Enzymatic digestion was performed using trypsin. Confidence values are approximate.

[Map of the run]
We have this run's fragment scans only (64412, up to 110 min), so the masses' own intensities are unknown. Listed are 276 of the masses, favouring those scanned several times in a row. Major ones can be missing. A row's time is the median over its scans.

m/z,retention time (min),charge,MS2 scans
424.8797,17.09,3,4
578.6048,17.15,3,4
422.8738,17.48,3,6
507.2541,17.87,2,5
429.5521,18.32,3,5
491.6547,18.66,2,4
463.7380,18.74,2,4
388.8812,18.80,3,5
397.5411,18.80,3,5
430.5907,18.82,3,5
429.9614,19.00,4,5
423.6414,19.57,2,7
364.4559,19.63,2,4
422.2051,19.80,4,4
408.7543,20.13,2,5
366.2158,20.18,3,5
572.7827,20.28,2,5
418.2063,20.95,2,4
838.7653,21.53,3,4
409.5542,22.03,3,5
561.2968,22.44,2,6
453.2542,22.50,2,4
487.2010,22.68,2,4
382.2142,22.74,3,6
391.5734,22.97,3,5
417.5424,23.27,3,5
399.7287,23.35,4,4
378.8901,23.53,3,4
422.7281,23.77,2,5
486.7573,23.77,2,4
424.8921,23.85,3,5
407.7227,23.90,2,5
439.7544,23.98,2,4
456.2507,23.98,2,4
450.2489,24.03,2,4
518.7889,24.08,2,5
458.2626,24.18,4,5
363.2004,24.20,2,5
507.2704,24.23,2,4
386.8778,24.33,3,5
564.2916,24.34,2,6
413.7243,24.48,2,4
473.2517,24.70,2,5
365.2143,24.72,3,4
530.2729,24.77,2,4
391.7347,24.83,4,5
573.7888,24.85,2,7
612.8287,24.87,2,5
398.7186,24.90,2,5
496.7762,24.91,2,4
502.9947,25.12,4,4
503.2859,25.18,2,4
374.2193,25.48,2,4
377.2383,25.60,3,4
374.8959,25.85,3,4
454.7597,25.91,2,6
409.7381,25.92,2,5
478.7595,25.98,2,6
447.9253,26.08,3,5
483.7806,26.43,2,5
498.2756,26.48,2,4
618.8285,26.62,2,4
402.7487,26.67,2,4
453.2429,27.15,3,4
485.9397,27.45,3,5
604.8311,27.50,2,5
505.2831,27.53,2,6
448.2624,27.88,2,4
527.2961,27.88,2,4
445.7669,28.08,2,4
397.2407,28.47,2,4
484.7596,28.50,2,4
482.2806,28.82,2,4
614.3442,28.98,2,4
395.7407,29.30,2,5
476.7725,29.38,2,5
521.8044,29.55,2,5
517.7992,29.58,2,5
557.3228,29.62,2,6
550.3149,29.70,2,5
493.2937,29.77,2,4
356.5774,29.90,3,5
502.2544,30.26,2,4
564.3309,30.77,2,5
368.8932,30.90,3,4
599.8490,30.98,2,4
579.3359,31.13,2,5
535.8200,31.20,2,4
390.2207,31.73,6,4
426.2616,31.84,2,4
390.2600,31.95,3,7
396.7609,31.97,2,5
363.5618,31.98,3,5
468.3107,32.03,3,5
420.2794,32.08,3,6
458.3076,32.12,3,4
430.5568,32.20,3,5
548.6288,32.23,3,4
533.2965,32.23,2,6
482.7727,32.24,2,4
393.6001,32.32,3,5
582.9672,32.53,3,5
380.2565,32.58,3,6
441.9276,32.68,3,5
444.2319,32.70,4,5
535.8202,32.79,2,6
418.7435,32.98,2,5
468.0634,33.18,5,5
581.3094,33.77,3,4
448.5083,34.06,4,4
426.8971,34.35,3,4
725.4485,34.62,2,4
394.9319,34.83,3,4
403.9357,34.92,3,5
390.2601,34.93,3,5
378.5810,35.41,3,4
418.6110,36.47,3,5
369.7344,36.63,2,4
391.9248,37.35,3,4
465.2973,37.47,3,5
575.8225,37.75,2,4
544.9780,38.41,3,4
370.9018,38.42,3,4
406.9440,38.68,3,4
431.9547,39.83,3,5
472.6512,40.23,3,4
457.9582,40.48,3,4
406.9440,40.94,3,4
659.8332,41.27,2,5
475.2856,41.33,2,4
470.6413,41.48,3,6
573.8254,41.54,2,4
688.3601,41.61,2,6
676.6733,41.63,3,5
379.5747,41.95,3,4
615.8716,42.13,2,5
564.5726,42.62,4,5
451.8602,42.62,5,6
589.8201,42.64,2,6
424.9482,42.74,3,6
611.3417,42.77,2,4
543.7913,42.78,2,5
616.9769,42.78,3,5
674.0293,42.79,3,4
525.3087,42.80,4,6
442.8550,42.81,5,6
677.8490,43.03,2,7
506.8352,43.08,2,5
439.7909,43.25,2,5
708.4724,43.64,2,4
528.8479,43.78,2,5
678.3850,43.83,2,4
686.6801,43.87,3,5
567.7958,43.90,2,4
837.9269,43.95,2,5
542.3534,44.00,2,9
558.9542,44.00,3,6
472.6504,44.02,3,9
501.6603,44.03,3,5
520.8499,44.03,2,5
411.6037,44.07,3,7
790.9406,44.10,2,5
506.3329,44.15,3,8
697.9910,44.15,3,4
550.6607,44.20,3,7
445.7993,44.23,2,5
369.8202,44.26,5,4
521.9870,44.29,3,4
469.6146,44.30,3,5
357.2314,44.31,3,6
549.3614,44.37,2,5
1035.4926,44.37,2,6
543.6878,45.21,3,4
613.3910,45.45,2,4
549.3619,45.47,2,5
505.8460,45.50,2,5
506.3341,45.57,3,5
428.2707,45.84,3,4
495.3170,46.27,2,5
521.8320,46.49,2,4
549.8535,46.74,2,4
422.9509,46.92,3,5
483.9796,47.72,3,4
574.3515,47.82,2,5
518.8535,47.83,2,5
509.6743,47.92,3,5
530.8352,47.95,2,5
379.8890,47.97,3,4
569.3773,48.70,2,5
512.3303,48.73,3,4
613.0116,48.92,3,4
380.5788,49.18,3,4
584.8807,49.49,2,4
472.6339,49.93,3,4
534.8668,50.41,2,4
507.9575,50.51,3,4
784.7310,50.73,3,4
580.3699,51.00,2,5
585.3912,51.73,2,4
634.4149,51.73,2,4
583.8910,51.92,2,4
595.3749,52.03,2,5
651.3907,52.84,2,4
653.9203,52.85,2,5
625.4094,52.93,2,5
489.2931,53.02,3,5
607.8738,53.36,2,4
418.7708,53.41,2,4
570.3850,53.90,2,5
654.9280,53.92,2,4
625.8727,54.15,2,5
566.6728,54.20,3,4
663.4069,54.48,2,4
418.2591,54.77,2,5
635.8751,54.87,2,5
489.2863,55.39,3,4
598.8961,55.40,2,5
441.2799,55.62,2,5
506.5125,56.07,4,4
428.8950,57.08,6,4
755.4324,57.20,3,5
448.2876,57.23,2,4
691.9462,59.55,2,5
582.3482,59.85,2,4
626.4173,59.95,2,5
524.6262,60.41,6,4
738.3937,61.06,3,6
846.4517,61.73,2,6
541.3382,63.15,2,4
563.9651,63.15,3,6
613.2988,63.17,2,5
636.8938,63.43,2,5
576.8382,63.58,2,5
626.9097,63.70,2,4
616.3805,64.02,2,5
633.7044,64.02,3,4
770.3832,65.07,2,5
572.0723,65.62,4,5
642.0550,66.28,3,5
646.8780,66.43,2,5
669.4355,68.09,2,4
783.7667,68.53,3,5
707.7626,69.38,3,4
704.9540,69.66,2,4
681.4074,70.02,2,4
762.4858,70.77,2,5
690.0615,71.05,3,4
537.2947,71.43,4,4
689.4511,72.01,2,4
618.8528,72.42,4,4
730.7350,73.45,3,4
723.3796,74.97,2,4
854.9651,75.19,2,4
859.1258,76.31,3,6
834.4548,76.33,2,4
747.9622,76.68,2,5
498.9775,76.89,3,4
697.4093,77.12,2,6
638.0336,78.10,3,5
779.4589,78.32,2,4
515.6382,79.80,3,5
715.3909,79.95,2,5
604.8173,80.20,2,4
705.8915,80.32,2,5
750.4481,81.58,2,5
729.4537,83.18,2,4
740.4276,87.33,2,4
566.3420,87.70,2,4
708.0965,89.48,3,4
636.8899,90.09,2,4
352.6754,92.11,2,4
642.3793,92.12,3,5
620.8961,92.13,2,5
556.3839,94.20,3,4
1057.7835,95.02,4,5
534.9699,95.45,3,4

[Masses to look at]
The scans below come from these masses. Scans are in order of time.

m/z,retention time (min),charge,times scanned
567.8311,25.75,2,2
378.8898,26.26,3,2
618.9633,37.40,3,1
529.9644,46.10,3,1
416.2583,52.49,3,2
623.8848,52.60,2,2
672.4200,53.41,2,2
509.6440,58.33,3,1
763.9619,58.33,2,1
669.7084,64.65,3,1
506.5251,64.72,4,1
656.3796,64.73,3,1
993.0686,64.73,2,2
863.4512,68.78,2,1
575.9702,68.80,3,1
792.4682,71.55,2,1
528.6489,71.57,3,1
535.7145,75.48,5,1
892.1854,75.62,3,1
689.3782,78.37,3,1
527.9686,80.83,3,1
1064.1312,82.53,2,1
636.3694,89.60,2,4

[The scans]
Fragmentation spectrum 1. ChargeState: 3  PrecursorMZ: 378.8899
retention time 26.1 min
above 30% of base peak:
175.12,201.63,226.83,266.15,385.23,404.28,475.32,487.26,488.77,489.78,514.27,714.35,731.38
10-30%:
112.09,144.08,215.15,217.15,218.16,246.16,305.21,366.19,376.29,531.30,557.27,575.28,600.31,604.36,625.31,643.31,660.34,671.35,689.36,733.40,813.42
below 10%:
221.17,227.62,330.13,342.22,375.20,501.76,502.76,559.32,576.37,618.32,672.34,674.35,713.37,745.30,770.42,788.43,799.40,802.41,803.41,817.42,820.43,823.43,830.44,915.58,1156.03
Fragment annotation:
- y1 +R, 175.12
- y3(2+) +AR, 201.63
- y4 +E, 531.30
- y4(2+), 266.15
- y5 +E, 660.34
- y6 +A, 731.38
- y6(2+), 366.19
- b1 +[TMTpro]-V, 404.28
- b2 +A, 475.32
- b3 +E, 604.36
- b4 +E, 733.40
- y3-NH3, 385.23
- y4-NH3, 514.27
- y5-NH3, 643.31
- y6-H2O, 713.37
- y6-NH3, 714.35
- a1, 376.29
- a3, 576.37
- internal AEE, 330.13
- R-NH3 immonium, 112.09
- intact tag, 305.21
Proposed peptides:
1) [TMTpro]-VAEEARR (confidence 0.99)

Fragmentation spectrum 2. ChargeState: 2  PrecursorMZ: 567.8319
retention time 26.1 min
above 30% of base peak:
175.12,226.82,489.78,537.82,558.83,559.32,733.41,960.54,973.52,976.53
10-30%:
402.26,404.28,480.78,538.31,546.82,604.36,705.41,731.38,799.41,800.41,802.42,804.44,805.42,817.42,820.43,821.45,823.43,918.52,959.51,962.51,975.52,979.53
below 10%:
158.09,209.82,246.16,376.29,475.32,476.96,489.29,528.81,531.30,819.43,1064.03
Same neutral mass as scan 1, in a different charge state and at about the same time. Recurring here: that scan's b1, b2, b3, b4, y1, y4 and y6.
Fragment annotation:
- y1 +R, 175.12
- y3 +AR, 402.26
- y4 +E, 531.30
- y6 +AE, 731.38
- b1 +[TMTpro]-V, 404.28
- b2 +A, 475.32
- b3 +E, 604.36
- b4 +E, 733.41
- b5 +A, 804.44
- b6 +R, 960.54
- b6(2+), 480.78
- y1-NH3, 158.09
- a1, 376.29
- a4, 705.41
- parent-H2O(2+), 558.83
- parent-NH3(2+), 559.32
Proposed peptides:
1) [TMTpro]-VAEEARR (confidence 0.98)

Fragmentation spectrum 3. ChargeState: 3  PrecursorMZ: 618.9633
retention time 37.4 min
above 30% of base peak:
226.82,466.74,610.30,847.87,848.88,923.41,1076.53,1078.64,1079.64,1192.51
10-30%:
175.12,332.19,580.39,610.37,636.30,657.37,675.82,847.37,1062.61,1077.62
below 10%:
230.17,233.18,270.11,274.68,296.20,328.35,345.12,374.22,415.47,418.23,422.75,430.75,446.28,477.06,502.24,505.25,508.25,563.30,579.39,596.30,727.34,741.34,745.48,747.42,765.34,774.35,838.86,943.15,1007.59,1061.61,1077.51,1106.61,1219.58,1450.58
Fragment annotation:
- y1 +R, 175.12
- y3 +QA, 374.22
- y4 +M, 505.25
- y5 +M, 636.30
- y6 +E, 765.34
- y8 +SA, 923.41
- y11 +PGD, 1192.51
- b2(2+) +[TMTpro]-SR, 274.68
- b3(2+) +D, 332.19
- b6(2+) +PGD, 466.74
- b9 +SAE, 1219.58
- b9(2+), 610.30
- b10(2+) +M, 675.82
- b11(2+) +M, 741.34
- internal DPG, 270.11
Proposed peptides:
1) [TMTpro]-SRDPGDSAEMMQAR (confidence 0.99)

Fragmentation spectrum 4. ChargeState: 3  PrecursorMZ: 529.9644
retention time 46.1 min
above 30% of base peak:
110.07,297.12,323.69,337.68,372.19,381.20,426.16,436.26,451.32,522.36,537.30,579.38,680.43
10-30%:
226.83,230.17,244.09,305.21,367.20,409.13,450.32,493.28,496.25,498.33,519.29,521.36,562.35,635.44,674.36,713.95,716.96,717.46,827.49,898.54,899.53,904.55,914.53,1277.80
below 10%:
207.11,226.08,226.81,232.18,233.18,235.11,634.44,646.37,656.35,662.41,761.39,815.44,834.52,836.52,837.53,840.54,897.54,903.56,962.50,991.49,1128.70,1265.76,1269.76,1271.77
Fragment annotation:
- y1 +K[TMTpro], 451.32
- y2 +Q, 579.38
- y3 +T, 680.43
- y4 +F, 827.49
- y5 +S, 914.53
- b1 +[TMTpro]-M, 436.26
- b2 +T, 537.30
- b3 +H, 674.36
- b3(2+), 337.68
- b4 +S, 761.39
- b4(2+), 381.20
- y2-NH3, 562.35
- y3-H2O, 662.41
- b2-H2O, 519.29
- b3-H2O, 656.35
- b4-H2O(2+), 372.19
- b6-H2O, 991.49
- b6-H2O(2+), 496.25
- a3, 646.37
- internal SF-CO, 207.11
- internal SF, 235.11
- H immonium, 110.07
- intact tag, 305.21
Proposed peptides:
1) [TMTpro]-MTHSFTQK[TMTpro] (confidence 0.99)

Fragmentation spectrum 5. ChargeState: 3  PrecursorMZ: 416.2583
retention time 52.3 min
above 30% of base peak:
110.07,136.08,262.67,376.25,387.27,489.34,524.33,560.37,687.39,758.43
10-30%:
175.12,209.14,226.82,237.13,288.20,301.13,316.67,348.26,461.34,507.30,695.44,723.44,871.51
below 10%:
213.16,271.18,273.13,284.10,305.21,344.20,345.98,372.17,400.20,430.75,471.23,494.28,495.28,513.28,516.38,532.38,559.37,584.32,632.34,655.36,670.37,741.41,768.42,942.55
Fragment annotation:
- y1 +R, 175.12
- y2 +L, 288.20
- y3 +V, 387.27
- y4 +H, 524.33
- y4(2+), 262.67
- y5 +Y, 687.39
- y5(2+), 344.20
- y6 +A, 758.43
- y7 +I, 871.51
- b1 +[TMTpro]-A, 376.25
- b2 +I, 489.34
- b3 +A, 560.37
- b4 +Y, 723.44
- b5(2+) +H, 430.75
- y2-NH3, 271.18
- y4-NH3, 507.30
- y5-NH3, 670.37
- y6-NH3, 741.41
- a1, 348.26
- a2, 461.34
- a3, 532.38
- a4, 695.44
- internal HV-CO, 209.14
- internal VL, 213.16
- internal HV, 237.13
- internal YH-CO, 273.13
- internal YH, 301.13
- internal AYH, 372.17
- internal YHV, 400.20
- internal AYHV, 471.23
- internal YHVL, 513.28
- H immonium, 110.07
- Y immonium, 136.08
- intact tag, 305.21
Proposed peptides:
1) [TMTpro]-AIAYHVLR (confidence 0.99)

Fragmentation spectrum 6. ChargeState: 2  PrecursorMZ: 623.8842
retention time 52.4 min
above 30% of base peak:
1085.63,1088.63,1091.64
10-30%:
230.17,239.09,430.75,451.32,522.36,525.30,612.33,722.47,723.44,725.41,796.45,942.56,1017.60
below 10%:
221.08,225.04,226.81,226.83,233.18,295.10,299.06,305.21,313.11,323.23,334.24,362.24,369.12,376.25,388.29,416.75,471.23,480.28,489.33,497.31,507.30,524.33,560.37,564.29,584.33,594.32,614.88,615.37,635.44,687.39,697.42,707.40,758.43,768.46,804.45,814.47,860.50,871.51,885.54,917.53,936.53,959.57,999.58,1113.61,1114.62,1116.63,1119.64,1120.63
The same neutral mass as scan 5, at another charge and at about the same time. Recurring here: scan 5's b2, b3, b4, b5(2+), y4, y5, y6 and y7.
Fragment annotation:
- y4, 524.33
- y5 +Y, 687.39
- y6 +A, 758.43
- y7 +I, 871.51
- b1 +[TMTpro]-A, 376.25
- b2 +I, 489.33
- b3 +A, 560.37
- b4 +Y, 723.44
- b5 +H, 860.50
- b5(2+), 430.75
- b6 +V, 959.57
- b6(2+), 480.28
- y4-NH3, 507.30
- parent-H2O(2+), 614.88
- parent-NH3(2+), 615.37
- intact tag, 305.21
Proposed peptides:
1) [TMTpro]-AIAYHVLR (confidence 0.90)

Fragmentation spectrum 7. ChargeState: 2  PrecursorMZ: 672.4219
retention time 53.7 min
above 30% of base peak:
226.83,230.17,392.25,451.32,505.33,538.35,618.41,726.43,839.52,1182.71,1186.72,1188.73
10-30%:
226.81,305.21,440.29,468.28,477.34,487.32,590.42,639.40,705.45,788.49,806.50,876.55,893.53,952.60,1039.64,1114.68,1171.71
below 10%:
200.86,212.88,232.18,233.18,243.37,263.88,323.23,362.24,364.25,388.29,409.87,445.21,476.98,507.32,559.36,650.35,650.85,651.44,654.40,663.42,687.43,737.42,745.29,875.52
Fragment annotation:
- y1 +K[TMTpro], 451.32
- y2 +S, 538.35
- y3 +T, 639.40
- y4 +S, 726.43
- y5 +I, 839.52
- y6 +I, 952.60
- b1 +[TMTpro]-S, 392.25
- b2 +I, 505.33
- b3 +I, 618.41
- b4 +S, 705.45
- b5 +T, 806.50
- b6 +S, 893.53
- b2-H2O, 487.32
- b4-H2O, 687.43
- b5-H2O, 788.49
- b6-H2O, 875.52
- a1, 364.25
- a2, 477.34
- a3, 590.42
- parent-H2O(2+), 663.42
- intact tag, 305.21
Proposed peptides:
1) [TMTpro]-SIISTSK[TMTpro] (confidence 0.99)

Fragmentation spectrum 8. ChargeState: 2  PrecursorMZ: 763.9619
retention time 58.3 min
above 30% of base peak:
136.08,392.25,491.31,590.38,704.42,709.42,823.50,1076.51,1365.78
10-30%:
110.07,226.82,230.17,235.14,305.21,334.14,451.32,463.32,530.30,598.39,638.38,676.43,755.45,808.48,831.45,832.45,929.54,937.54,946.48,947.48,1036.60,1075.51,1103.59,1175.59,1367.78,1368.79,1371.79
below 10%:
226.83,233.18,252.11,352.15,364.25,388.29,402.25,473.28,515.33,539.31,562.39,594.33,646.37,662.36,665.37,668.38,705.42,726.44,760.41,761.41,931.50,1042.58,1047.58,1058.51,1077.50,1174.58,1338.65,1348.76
Fragment annotation:
- y1 +K[TMTpro], 451.32
- y2 +F, 598.39
- y3 +Q, 726.44
- y4 +P, 823.50
- y5 +N, 937.54
- y6 +V, 1036.60
- b1 +[TMTpro]-S, 392.25
- b2 +V, 491.31
- b3 +V, 590.38
- b4 +N, 704.42
- b6 +PQ, 929.54
- y3-NH3, 709.42
- a1, 364.25
- a2, 463.32
- a3, 562.39
- a4, 676.43
- parent-NH3(2+), 755.45
- intact tag, 305.21
Proposed peptides:
1) [TMTpro]-SVVNPQFK[TMTpro] (confidence 0.99)

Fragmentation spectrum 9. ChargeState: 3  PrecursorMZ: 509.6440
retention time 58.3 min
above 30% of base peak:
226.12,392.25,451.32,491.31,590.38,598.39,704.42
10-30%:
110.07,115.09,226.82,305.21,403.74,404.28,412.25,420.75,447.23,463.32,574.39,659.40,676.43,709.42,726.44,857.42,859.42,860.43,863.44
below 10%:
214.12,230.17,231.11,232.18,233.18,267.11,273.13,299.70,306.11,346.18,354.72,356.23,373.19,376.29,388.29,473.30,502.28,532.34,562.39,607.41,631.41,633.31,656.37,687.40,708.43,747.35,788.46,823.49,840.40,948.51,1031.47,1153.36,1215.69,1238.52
The same neutral mass as scan 8, in a different charge state and at about the same time. Shared peaks include that scan's b1, b2, b3, b4, y1, y2, y3 and y4.
Fragment annotation:
- y1 +K[TMTpro], 451.32
- y2 +F, 598.39
- y2(2+), 299.70
- y3 +Q, 726.44
- y4 +P, 823.49
- y4(2+), 412.25
- b1 +[TMTpro]-S, 392.25
- b2 +V, 491.31
- b3 +V, 590.38
- b4 +N, 704.42
- y3-H2O, 708.43
- y3-NH3, 709.42
- y4-NH3(2+), 403.74
- b2-H2O, 473.30
- b4-NH3, 687.40
- a2, 463.32
- a3, 562.39
- a4, 676.43
- internal VN, 214.12
- internal PQ, 226.12
- internal PQF, 373.19
- intact tag, 305.21
Proposed peptides:
1) [TMTpro]-SVVNPQFK[TMTpro] (confidence 0.99)
Apparently also in the isolation window: [TMTpro]-VIGHEYFHNWTGNR/4 at m/z 509.26, with y3 346.18, y4 447.23, b3 574.39, y5 633.31, y6 747.35, y8 1031.47

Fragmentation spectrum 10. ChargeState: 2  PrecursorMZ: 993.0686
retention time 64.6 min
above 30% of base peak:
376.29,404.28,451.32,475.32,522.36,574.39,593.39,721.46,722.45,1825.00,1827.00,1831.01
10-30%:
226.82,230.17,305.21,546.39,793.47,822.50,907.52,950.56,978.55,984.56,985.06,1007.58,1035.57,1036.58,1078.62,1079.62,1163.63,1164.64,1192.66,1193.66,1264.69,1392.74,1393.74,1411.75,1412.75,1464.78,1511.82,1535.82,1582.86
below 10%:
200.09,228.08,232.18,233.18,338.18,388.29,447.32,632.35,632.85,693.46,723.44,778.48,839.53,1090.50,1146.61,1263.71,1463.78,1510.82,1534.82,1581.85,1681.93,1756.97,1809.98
Fragment annotation:
- y1 +K[TMTpro], 451.32
- y2 +A, 522.36
- y3 +A, 593.39
- y5 +AE, 793.47
- y6 +N, 907.52
- y7 +A, 978.55
- y8 +G, 1035.57
- y9 +Q, 1163.63
- y10 +T, 1264.69
- y11 +F, 1411.75
- y12 +V, 1510.82
- y13 +A, 1581.85
- b1 +[TMTpro]-V, 404.28
- b2 +A, 475.32
- b3 +V, 574.39
- b4 +F, 721.46
- b5 +T, 822.50
- b6 +Q, 950.56
- b7 +G, 1007.58
- b8 +A, 1078.62
- b9 +N, 1192.66
- b10 +A, 1263.71
- b11 +E, 1392.74
- b12 +A, 1463.78
- b13 +A, 1534.82
- y9-NH3, 1146.61
- y11-H2O, 1393.74
- a1, 376.29
- a2, 447.32
- a3, 546.39
- a4, 693.46
- parent-NH3(2+), 984.56
- intact tag, 305.21
- parent-NH3(2+) iso1, 985.06
- y8 iso1, 1036.58
- b8 iso1, 1079.62
- y9 iso1, 1164.64
- b9 iso1, 1193.66
- b12 iso1, 1464.78
Proposed peptides:
1) [TMTpro]-VAVFTQGANAEAAK[TMTpro] (confidence 0.99)

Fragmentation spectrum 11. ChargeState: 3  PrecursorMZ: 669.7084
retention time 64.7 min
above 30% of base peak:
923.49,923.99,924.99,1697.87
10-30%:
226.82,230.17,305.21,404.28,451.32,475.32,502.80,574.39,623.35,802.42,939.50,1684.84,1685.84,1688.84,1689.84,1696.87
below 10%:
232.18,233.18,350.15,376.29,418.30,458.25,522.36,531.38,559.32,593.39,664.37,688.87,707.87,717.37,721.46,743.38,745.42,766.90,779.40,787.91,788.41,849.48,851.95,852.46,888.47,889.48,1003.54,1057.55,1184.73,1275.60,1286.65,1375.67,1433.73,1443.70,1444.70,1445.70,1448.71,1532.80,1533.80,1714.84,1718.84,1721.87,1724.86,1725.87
Against scan 10, this peptide measures about 21.98 Da heavier. The peaks in common include that scan's b1, b2, b3, b4, y1, y2 and y3. Shifted by that mass: scan 10's y8 to 1057.55, y10 to 1286.65, y11 to 1433.73, y12 to 1532.80.
Fragment annotation:
- y1 +K[TMTpro], 451.32
- y2 +A, 522.36
- y3 +A, 593.39
- y8, 1057.55
- y10 +TQ, 1286.65
- y11 +F, 1433.73
- y11(2+), 717.37
- y12 +V, 1532.80
- y12(2+), 766.90
- y13(2+) +A, 802.42
- b1 +[TMTpro]-V, 404.28
- b2 +A, 475.32
- b3 +V, 574.39
- b4 +F, 721.46
- a1, 376.29
- intact tag, 305.21
- y12 iso1, 1533.80
Proposed peptides:
1) [TMTpro]-VAVFTQGANAEAAK[TMTpro] and a sodium ion in place of a proton (+21.982 Da), position not fixed by the fragments (confidence 0.90)

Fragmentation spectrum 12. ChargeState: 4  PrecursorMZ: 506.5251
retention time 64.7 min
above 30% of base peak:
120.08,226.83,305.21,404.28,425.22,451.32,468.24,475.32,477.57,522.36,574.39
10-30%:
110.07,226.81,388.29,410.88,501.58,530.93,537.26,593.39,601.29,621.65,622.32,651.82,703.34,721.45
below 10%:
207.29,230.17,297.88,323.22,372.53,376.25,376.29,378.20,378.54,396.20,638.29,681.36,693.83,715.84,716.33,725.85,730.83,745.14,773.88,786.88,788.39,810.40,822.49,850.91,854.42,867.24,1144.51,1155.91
Relative to scan 10, this peptide measures about 37.95 Da heavier. Recurring here: scan 10's b1, b2, b3, b4, y1, y2 and y3.
Fragment annotation:
- y1 +K[TMTpro], 451.32
- y2 +A, 522.36
- y3 +A, 593.39
- y8(2+), 537.26
- y9(2+) +Q, 601.29
- y10(2+) +T, 651.82
- y13(2+) +AVF, 810.40
- b1 +[TMTpro]-V, 404.28
- b2 +A, 475.32
- b3 +V, 574.39
- b4 +F, 721.45
- a1, 376.29
- F immonium, 120.08
- intact tag, 305.21
Proposed peptides:
1) [TMTpro]-VAVFTQGANAEAAK[TMTpro] and a calcium ion in place of two protons (+37.947 Da), position not fixed by the fragments (confidence 0.90)

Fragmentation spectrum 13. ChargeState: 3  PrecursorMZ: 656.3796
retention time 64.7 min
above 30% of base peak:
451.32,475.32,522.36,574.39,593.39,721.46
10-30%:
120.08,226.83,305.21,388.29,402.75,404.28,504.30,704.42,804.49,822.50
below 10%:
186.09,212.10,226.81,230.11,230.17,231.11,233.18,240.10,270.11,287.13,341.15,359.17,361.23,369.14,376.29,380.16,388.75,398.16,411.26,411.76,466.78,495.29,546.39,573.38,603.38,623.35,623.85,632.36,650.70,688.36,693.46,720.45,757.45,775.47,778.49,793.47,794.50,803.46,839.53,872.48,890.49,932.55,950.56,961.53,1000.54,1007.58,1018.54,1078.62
Against scan 10, the neutral mass is about 18.01 Da lighter. The peaks in common include scan 10's b4, b5, b6, b7, b8, y1, y2 and y3. Shifted by that mass: that scan's y5 to 775.47.
Fragment annotation:
- y1 +K[TMTpro], 451.32
- y2 +A, 522.36
- y3 +A, 593.39
- y4 +E[Dehydrated], 704.42
- y5 +A, 775.47
- b1 +[TMTpro]-V, 404.28
- b2 +A, 475.32
- b3 +V, 574.39
- b4 +F, 721.46
- b5 +T, 822.50
- b6 +Q, 950.56
- b7 +G, 1007.58
- b8 +A, 1078.62
- y5-H2O, 757.45
- y6-NH3, 872.48
- y8-NH3, 1000.54
- y11-H2O(2+), 688.36
- b5-H2O, 804.49
- b6-H2O, 932.55
- a1, 376.29
- a3, 546.39
- a4, 693.46
- a5, 794.50
- parent-NH3(3+), 650.70
- internal QG, 186.09
- internal TQ-H2O, 212.10
- internal TQ, 230.11
- internal TQG, 287.13
- F immonium, 120.08
- intact tag, 305.21
Proposed peptides:
1) [TMTpro]-VAVFTQGANAE[Dehydrated]AAK[TMTpro] (confidence 0.90)

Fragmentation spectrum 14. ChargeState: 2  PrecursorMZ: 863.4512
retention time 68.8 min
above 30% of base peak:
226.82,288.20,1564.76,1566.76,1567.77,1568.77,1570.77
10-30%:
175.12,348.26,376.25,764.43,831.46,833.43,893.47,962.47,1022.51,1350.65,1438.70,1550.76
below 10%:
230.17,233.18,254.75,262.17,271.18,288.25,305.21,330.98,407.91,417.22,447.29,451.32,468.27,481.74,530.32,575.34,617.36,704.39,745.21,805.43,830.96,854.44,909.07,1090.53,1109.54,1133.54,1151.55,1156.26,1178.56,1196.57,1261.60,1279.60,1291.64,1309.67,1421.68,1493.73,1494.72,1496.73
Fragment annotation:
- y1 +R, 175.12
- y2 +L, 288.20
- y4 +LE, 530.32
- y5 +S, 617.36
- y6 +F, 764.43
- y7 +E, 893.47
- y8 +E, 1022.51
- y9 +E, 1151.55
- y10 +Q, 1279.60
- y11 +A, 1350.65
- b1 +[TMTpro]-A, 376.25
- b2 +A, 447.29
- b3 +Q, 575.34
- b4 +E, 704.39
- b5 +E, 833.43
- b6 +E, 962.47
- b7 +F, 1109.54
- b8 +S, 1196.57
- b9 +L, 1309.67
- b10 +E, 1438.70
- y2-NH3, 271.18
- y9-H2O, 1133.54
- y10-H2O, 1261.60
- b8-H2O, 1178.56
- b9-H2O, 1291.64
- b10-NH3, 1421.68
- a1, 348.26
- a5, 805.43
- parent-H2O(2+), 854.44
- intact tag, 305.21
Proposed peptides:
1) [TMTpro]-AAQEEEFSLELR (confidence 0.99)

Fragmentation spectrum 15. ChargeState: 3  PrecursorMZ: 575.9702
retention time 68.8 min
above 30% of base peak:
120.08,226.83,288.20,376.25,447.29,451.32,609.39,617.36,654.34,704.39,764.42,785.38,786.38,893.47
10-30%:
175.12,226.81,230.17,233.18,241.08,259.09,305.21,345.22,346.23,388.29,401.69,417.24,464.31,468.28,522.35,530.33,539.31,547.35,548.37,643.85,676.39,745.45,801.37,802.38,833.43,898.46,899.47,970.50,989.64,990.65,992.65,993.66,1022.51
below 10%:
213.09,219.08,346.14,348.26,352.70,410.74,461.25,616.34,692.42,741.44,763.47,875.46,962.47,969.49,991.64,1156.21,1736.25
Same neutral mass as scan 14, in a different charge state and at about the same time. Recurring here: scan 14's b6, y1, y2, y4, y5, y6, y7 and y8.
Fragment annotation:
- y1 +R, 175.12
- y2 +L, 288.20
- y3 +E, 417.24
- y4 +L, 530.33
- y5 +S, 617.36
- y6 +F, 764.42
- y7 +E, 893.47
- y8 +E, 1022.51
- b1 +[TMTpro]-A, 376.25
- b2 +A, 447.29
- b4 +QE, 704.39
- b5 +E, 833.43
- b6 +E, 962.47
- y7-H2O, 875.46
- a1, 348.26
- a3, 547.35
- a4, 676.39
- F immonium, 120.08
- intact tag, 305.21
Proposed peptides:
1) [TMTpro]-AAQEEEFSLELR (confidence 0.99)
Apparently also in the isolation window: [TMTpro]-YADMLAM[Oxidation]SAK[TMTpro]/3 at m/z 575.65, with y1 451.32, y2 522.35, b2 539.31, y3 609.39, b3 654.34, b4 785.38, b5 898.46, b6 969.49

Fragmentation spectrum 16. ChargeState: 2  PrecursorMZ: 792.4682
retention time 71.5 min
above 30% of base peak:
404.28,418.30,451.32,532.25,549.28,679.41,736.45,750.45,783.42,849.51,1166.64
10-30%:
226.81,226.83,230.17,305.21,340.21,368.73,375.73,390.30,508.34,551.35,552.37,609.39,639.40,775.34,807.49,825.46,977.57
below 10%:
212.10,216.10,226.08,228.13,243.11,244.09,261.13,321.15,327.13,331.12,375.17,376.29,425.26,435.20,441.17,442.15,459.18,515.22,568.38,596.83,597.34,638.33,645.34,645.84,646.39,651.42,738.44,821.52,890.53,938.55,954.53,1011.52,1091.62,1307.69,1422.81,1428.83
Fragment annotation:
- y1 +K[TMTpro], 451.32
- y2 +G, 508.34
- y3 +T, 609.39
- y5 +SE, 825.46
- y6 +I, 938.55
- y8 +PM, 1166.64
- b1 +[TMTpro]-I, 418.30
- b3 +PM, 646.39
- a1, 390.30
- intact tag, 305.21
Proposed peptides:
1) [TMTpro]-IPMISETGK[TMTpro] (confidence 0.99)

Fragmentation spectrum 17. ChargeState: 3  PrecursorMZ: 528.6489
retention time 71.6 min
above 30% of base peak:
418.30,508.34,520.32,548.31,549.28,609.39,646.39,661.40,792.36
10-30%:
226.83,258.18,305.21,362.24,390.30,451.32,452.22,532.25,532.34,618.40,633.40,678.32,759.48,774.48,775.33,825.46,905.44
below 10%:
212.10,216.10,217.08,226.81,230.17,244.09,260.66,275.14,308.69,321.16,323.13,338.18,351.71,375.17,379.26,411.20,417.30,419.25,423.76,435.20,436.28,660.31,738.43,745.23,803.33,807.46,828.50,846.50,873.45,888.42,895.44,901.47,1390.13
The same neutral mass as scan 16, in a different charge state and at about the same time. Shared peaks include that scan's b1, b3, y1, y2, y3 and y5.
Fragment annotation:
- y1 +K[TMTpro], 451.32
- y2 +G, 508.34
- y3 +T, 609.39
- y4 +E, 738.43
- y5 +S, 825.46
- b1 +[TMTpro]-I, 418.30
- b3 +PM, 646.39
- b4 +I, 759.48
- b5 +S, 846.50
- y5-H2O, 807.46
- b5-H2O, 828.50
- a1, 390.30
- a3, 618.40
- intact tag, 305.21
Proposed peptides:
1) [TMTpro]-IPMISETGK[TMTpro] (confidence 0.99)

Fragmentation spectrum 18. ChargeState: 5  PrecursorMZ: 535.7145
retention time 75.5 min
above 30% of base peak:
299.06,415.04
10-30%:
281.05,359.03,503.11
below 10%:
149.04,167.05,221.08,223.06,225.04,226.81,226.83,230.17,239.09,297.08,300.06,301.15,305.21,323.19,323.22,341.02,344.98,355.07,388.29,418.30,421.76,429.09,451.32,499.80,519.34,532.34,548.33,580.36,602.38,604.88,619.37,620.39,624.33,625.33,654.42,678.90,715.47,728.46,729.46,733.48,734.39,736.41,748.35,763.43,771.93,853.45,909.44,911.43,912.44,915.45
Fragment annotation:
- y1 +K[TMTpro], 451.32
- y2 +E, 580.36
- y6(2+), 678.90
- y7(2+) +D, 736.41
- y8(2+) +A, 771.93
- b1 +[TMTpro]-L, 418.30
- b2 +T, 519.34
- b3 +T, 620.39
- b4 +L, 733.48
- b3-H2O, 602.38
- b4-H2O, 715.47
- intact tag, 305.21
Proposed peptides:
1) [TMTpro]-LTTLVSNVADK[TMTpro]DTQEK[TMTpro] (confidence 0.90)

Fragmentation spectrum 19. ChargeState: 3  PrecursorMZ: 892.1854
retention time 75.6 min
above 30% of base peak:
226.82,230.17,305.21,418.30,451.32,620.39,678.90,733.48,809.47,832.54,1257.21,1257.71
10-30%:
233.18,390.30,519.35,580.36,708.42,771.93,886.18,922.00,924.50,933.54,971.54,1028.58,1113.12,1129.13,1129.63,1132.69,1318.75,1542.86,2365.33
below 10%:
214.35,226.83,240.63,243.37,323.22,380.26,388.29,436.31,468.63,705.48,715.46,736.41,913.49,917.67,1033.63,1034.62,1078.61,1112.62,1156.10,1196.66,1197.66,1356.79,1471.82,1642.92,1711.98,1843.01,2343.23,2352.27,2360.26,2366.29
The same neutral mass as scan 18, in a different charge state and at about the same time. Shared peaks include that scan's b2, b3, b4, y1, y2, y6(2+), y7(2+) and y8(2+).
Fragment annotation:
- y1 +K[TMTpro], 451.32
- y2 +E, 580.36
- y3 +Q, 708.42
- y4 +T, 809.47
- y5 +D, 924.50
- y6 +K[TMTpro], 1356.79
- y6(2+), 678.90
- y7 +D, 1471.82
- y7(2+), 736.41
- y8 +A, 1542.86
- y8(2+), 771.93
- y11 +SNV, 1843.01
- y11(2+), 922.00
- y12(2+) +V, 971.54
- y14(2+) +TL, 1078.61
- y15(2+) +T, 1129.13
- b1 +[TMTpro]-L, 418.30
- b2 +T, 519.35
- b3 +T, 620.39
- b4 +L, 733.48
- b5 +V, 832.54
- b7 +SN, 1033.63
- b8 +V, 1132.69
- b10 +AD, 1318.75
- b12(2+) +K[TMTpro]D, 933.54
- b15(2+) +TQE, 1112.62
- y11-NH3(2+), 913.49
- b4-H2O, 715.46
- a1, 390.30
- a4, 705.48
- parent-H2O(3+), 886.18
- intact tag, 305.21
- b15(2+) iso1, 1113.12
- y15(2+) iso1, 1129.63
Proposed peptides:
1) [TMTpro]-LTTLVSNVADK[TMTpro]DTQEK[TMTpro] (confidence 0.99)

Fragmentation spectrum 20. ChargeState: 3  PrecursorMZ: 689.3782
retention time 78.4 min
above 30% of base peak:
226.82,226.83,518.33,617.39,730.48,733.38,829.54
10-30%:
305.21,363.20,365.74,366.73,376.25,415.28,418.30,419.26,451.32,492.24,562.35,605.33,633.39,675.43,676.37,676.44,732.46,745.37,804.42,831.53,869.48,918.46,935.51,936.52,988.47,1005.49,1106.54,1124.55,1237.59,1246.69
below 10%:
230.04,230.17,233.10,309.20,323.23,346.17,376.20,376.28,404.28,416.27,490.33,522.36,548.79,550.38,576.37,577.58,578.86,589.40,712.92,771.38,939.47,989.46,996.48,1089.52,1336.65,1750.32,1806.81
Fragment annotation:
- y3 +TSR, 363.20
- y4 +E, 492.24
- y5 +L, 605.33
- y6 +A, 676.37
- y7 +G, 733.38
- y8 +A, 804.42
- y9 +N, 918.46
- y10 +S, 1005.49
- y11 +T, 1106.54
- y12 +M, 1237.59
- y13 +V, 1336.65
- b1 +[TMTpro]-N, 419.26
- b2 +V, 518.33
- b3 +V, 617.39
- b4 +L, 730.48
- b5 +V, 829.54
- y3-NH3, 346.17
- y10-NH3, 988.47
- y11-NH3, 1089.52
- a2, 490.33
- a3, 589.40
- internal MT, 233.10
- intact tag, 305.21
Proposed peptides:
1) [TMTpro]-NVVLVMTSNAGALETSR (confidence 0.99)

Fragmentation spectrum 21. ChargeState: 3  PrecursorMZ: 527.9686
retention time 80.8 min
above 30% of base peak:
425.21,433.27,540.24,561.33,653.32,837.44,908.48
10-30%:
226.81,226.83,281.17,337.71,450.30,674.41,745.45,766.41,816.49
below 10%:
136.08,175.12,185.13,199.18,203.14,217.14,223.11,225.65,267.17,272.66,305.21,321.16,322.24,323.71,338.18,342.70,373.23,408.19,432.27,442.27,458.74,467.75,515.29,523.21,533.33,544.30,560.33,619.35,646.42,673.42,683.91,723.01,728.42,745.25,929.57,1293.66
Fragment annotation:
- y1 +R, 175.12
- y2 +Y, 338.18
- y3 +S, 425.21
- y4 +D, 540.24
- y5 +I, 653.32
- y6 +L, 766.41
- y7 +A, 837.44
- y8 +A, 908.48
- b1 +[TMTpro]-Q, 433.27
- b2 +Q, 561.33
- b3 +L, 674.41
- b4 +A, 745.45
- b5 +A, 816.49
- b6 +L, 929.57
- y2-NH3, 321.16
- y3-NH3, 408.19
- y4-NH3, 523.21
- b4-NH3, 728.42
- a2, 533.33
- a3, 646.42
- internal LA, 185.13
- Y immonium, 136.08
- intact tag, 305.21
Proposed peptides:
1) [TMTpro]-QQLAALIDSYR (confidence 0.99)

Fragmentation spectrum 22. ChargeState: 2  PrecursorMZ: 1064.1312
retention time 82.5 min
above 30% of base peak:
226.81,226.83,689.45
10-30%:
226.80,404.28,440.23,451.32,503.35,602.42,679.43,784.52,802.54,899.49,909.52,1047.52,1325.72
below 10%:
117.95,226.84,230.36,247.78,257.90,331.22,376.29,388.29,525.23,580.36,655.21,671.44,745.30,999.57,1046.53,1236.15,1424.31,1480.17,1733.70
Fragment annotation:
- y1 +K[TMTpro], 451.32
- y2 +E, 580.36
- y3 +V, 679.43
- y5 +TE, 909.52
- y9, 1325.72
- b1 +[TMTpro]-V, 404.28
- b2 +V, 503.35
- b3 +V, 602.42
- b4 +S, 689.45
- b5 +L, 802.54
- b4-H2O, 671.44
- b5-H2O, 784.52
- a1, 376.29
Proposed peptides:
1) [TMTpro]-VVVSLPYGVTEVEK[TMTpro] (confidence 0.99)

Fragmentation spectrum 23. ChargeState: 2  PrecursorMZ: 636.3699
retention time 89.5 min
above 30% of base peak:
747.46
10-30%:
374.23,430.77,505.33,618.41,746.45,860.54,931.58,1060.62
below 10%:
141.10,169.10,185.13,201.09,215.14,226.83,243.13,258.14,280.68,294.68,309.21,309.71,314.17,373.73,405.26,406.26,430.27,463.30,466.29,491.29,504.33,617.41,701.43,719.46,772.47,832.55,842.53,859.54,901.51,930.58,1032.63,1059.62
Fragment annotation:
- y3 +PAA, 258.14
- b1 +[TMTpro]-W, 491.29
- b3 +PL, 701.43
- b4 +A, 772.47
- b5 +E, 901.51
- a1, 463.30
Proposed peptides:
1) [TMTpro]-WPLAELPAA (confidence 0.90)

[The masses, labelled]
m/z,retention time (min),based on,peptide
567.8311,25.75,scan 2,[TMTpro]-VAEEARR
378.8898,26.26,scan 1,[TMTpro]-VAEEARR
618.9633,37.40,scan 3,[TMTpro]-SRDPGDSAEMMQAR
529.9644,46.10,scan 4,[TMTpro]-MTHSFTQK[TMTpro]
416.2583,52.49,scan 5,[TMTpro]-AIAYHVLR
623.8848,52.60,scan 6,[TMTpro]-AIAYHVLR
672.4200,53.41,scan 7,[TMTpro]-SIISTSK[TMTpro]
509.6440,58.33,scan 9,[TMTpro]-SVVNPQFK[TMTpro]
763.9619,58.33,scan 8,[TMTpro]-SVVNPQFK[TMTpro]
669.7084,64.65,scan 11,[TMTpro]-VAVFTQGANAEAAK[TMTpro] with a sodium ion in place of a proton (+21.982 Da); the site is not settled
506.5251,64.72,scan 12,"[TMTpro]-VAVFTQGANAEAAK[TMTpro], carrying a calcium ion in place of two protons (+37.947 Da) at an undetermined site"
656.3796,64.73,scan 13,[TMTpro]-VAVFTQGANAE[Dehydrated]AAK[TMTpro]
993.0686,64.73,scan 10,[TMTpro]-VAVFTQGANAEAAK[TMTpro]
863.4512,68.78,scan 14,[TMTpro]-AAQEEEFSLELR
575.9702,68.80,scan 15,[TMTpro]-AAQEEEFSLELR
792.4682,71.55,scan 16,[TMTpro]-IPMISETGK[TMTpro]
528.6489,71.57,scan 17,[TMTpro]-IPMISETGK[TMTpro]
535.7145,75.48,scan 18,[TMTpro]-LTTLVSNVADK[TMTpro]DTQEK[TMTpro]
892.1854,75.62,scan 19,[TMTpro]-LTTLVSNVADK[TMTpro]DTQEK[TMTpro]
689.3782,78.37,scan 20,[TMTpro]-NVVLVMTSNAGALETSR
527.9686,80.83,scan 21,[TMTpro]-QQLAALIDSYR
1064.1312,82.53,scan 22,[TMTpro]-VVVSLPYGVTEVEK[TMTpro]
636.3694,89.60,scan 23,[TMTpro]-WPLAELPAA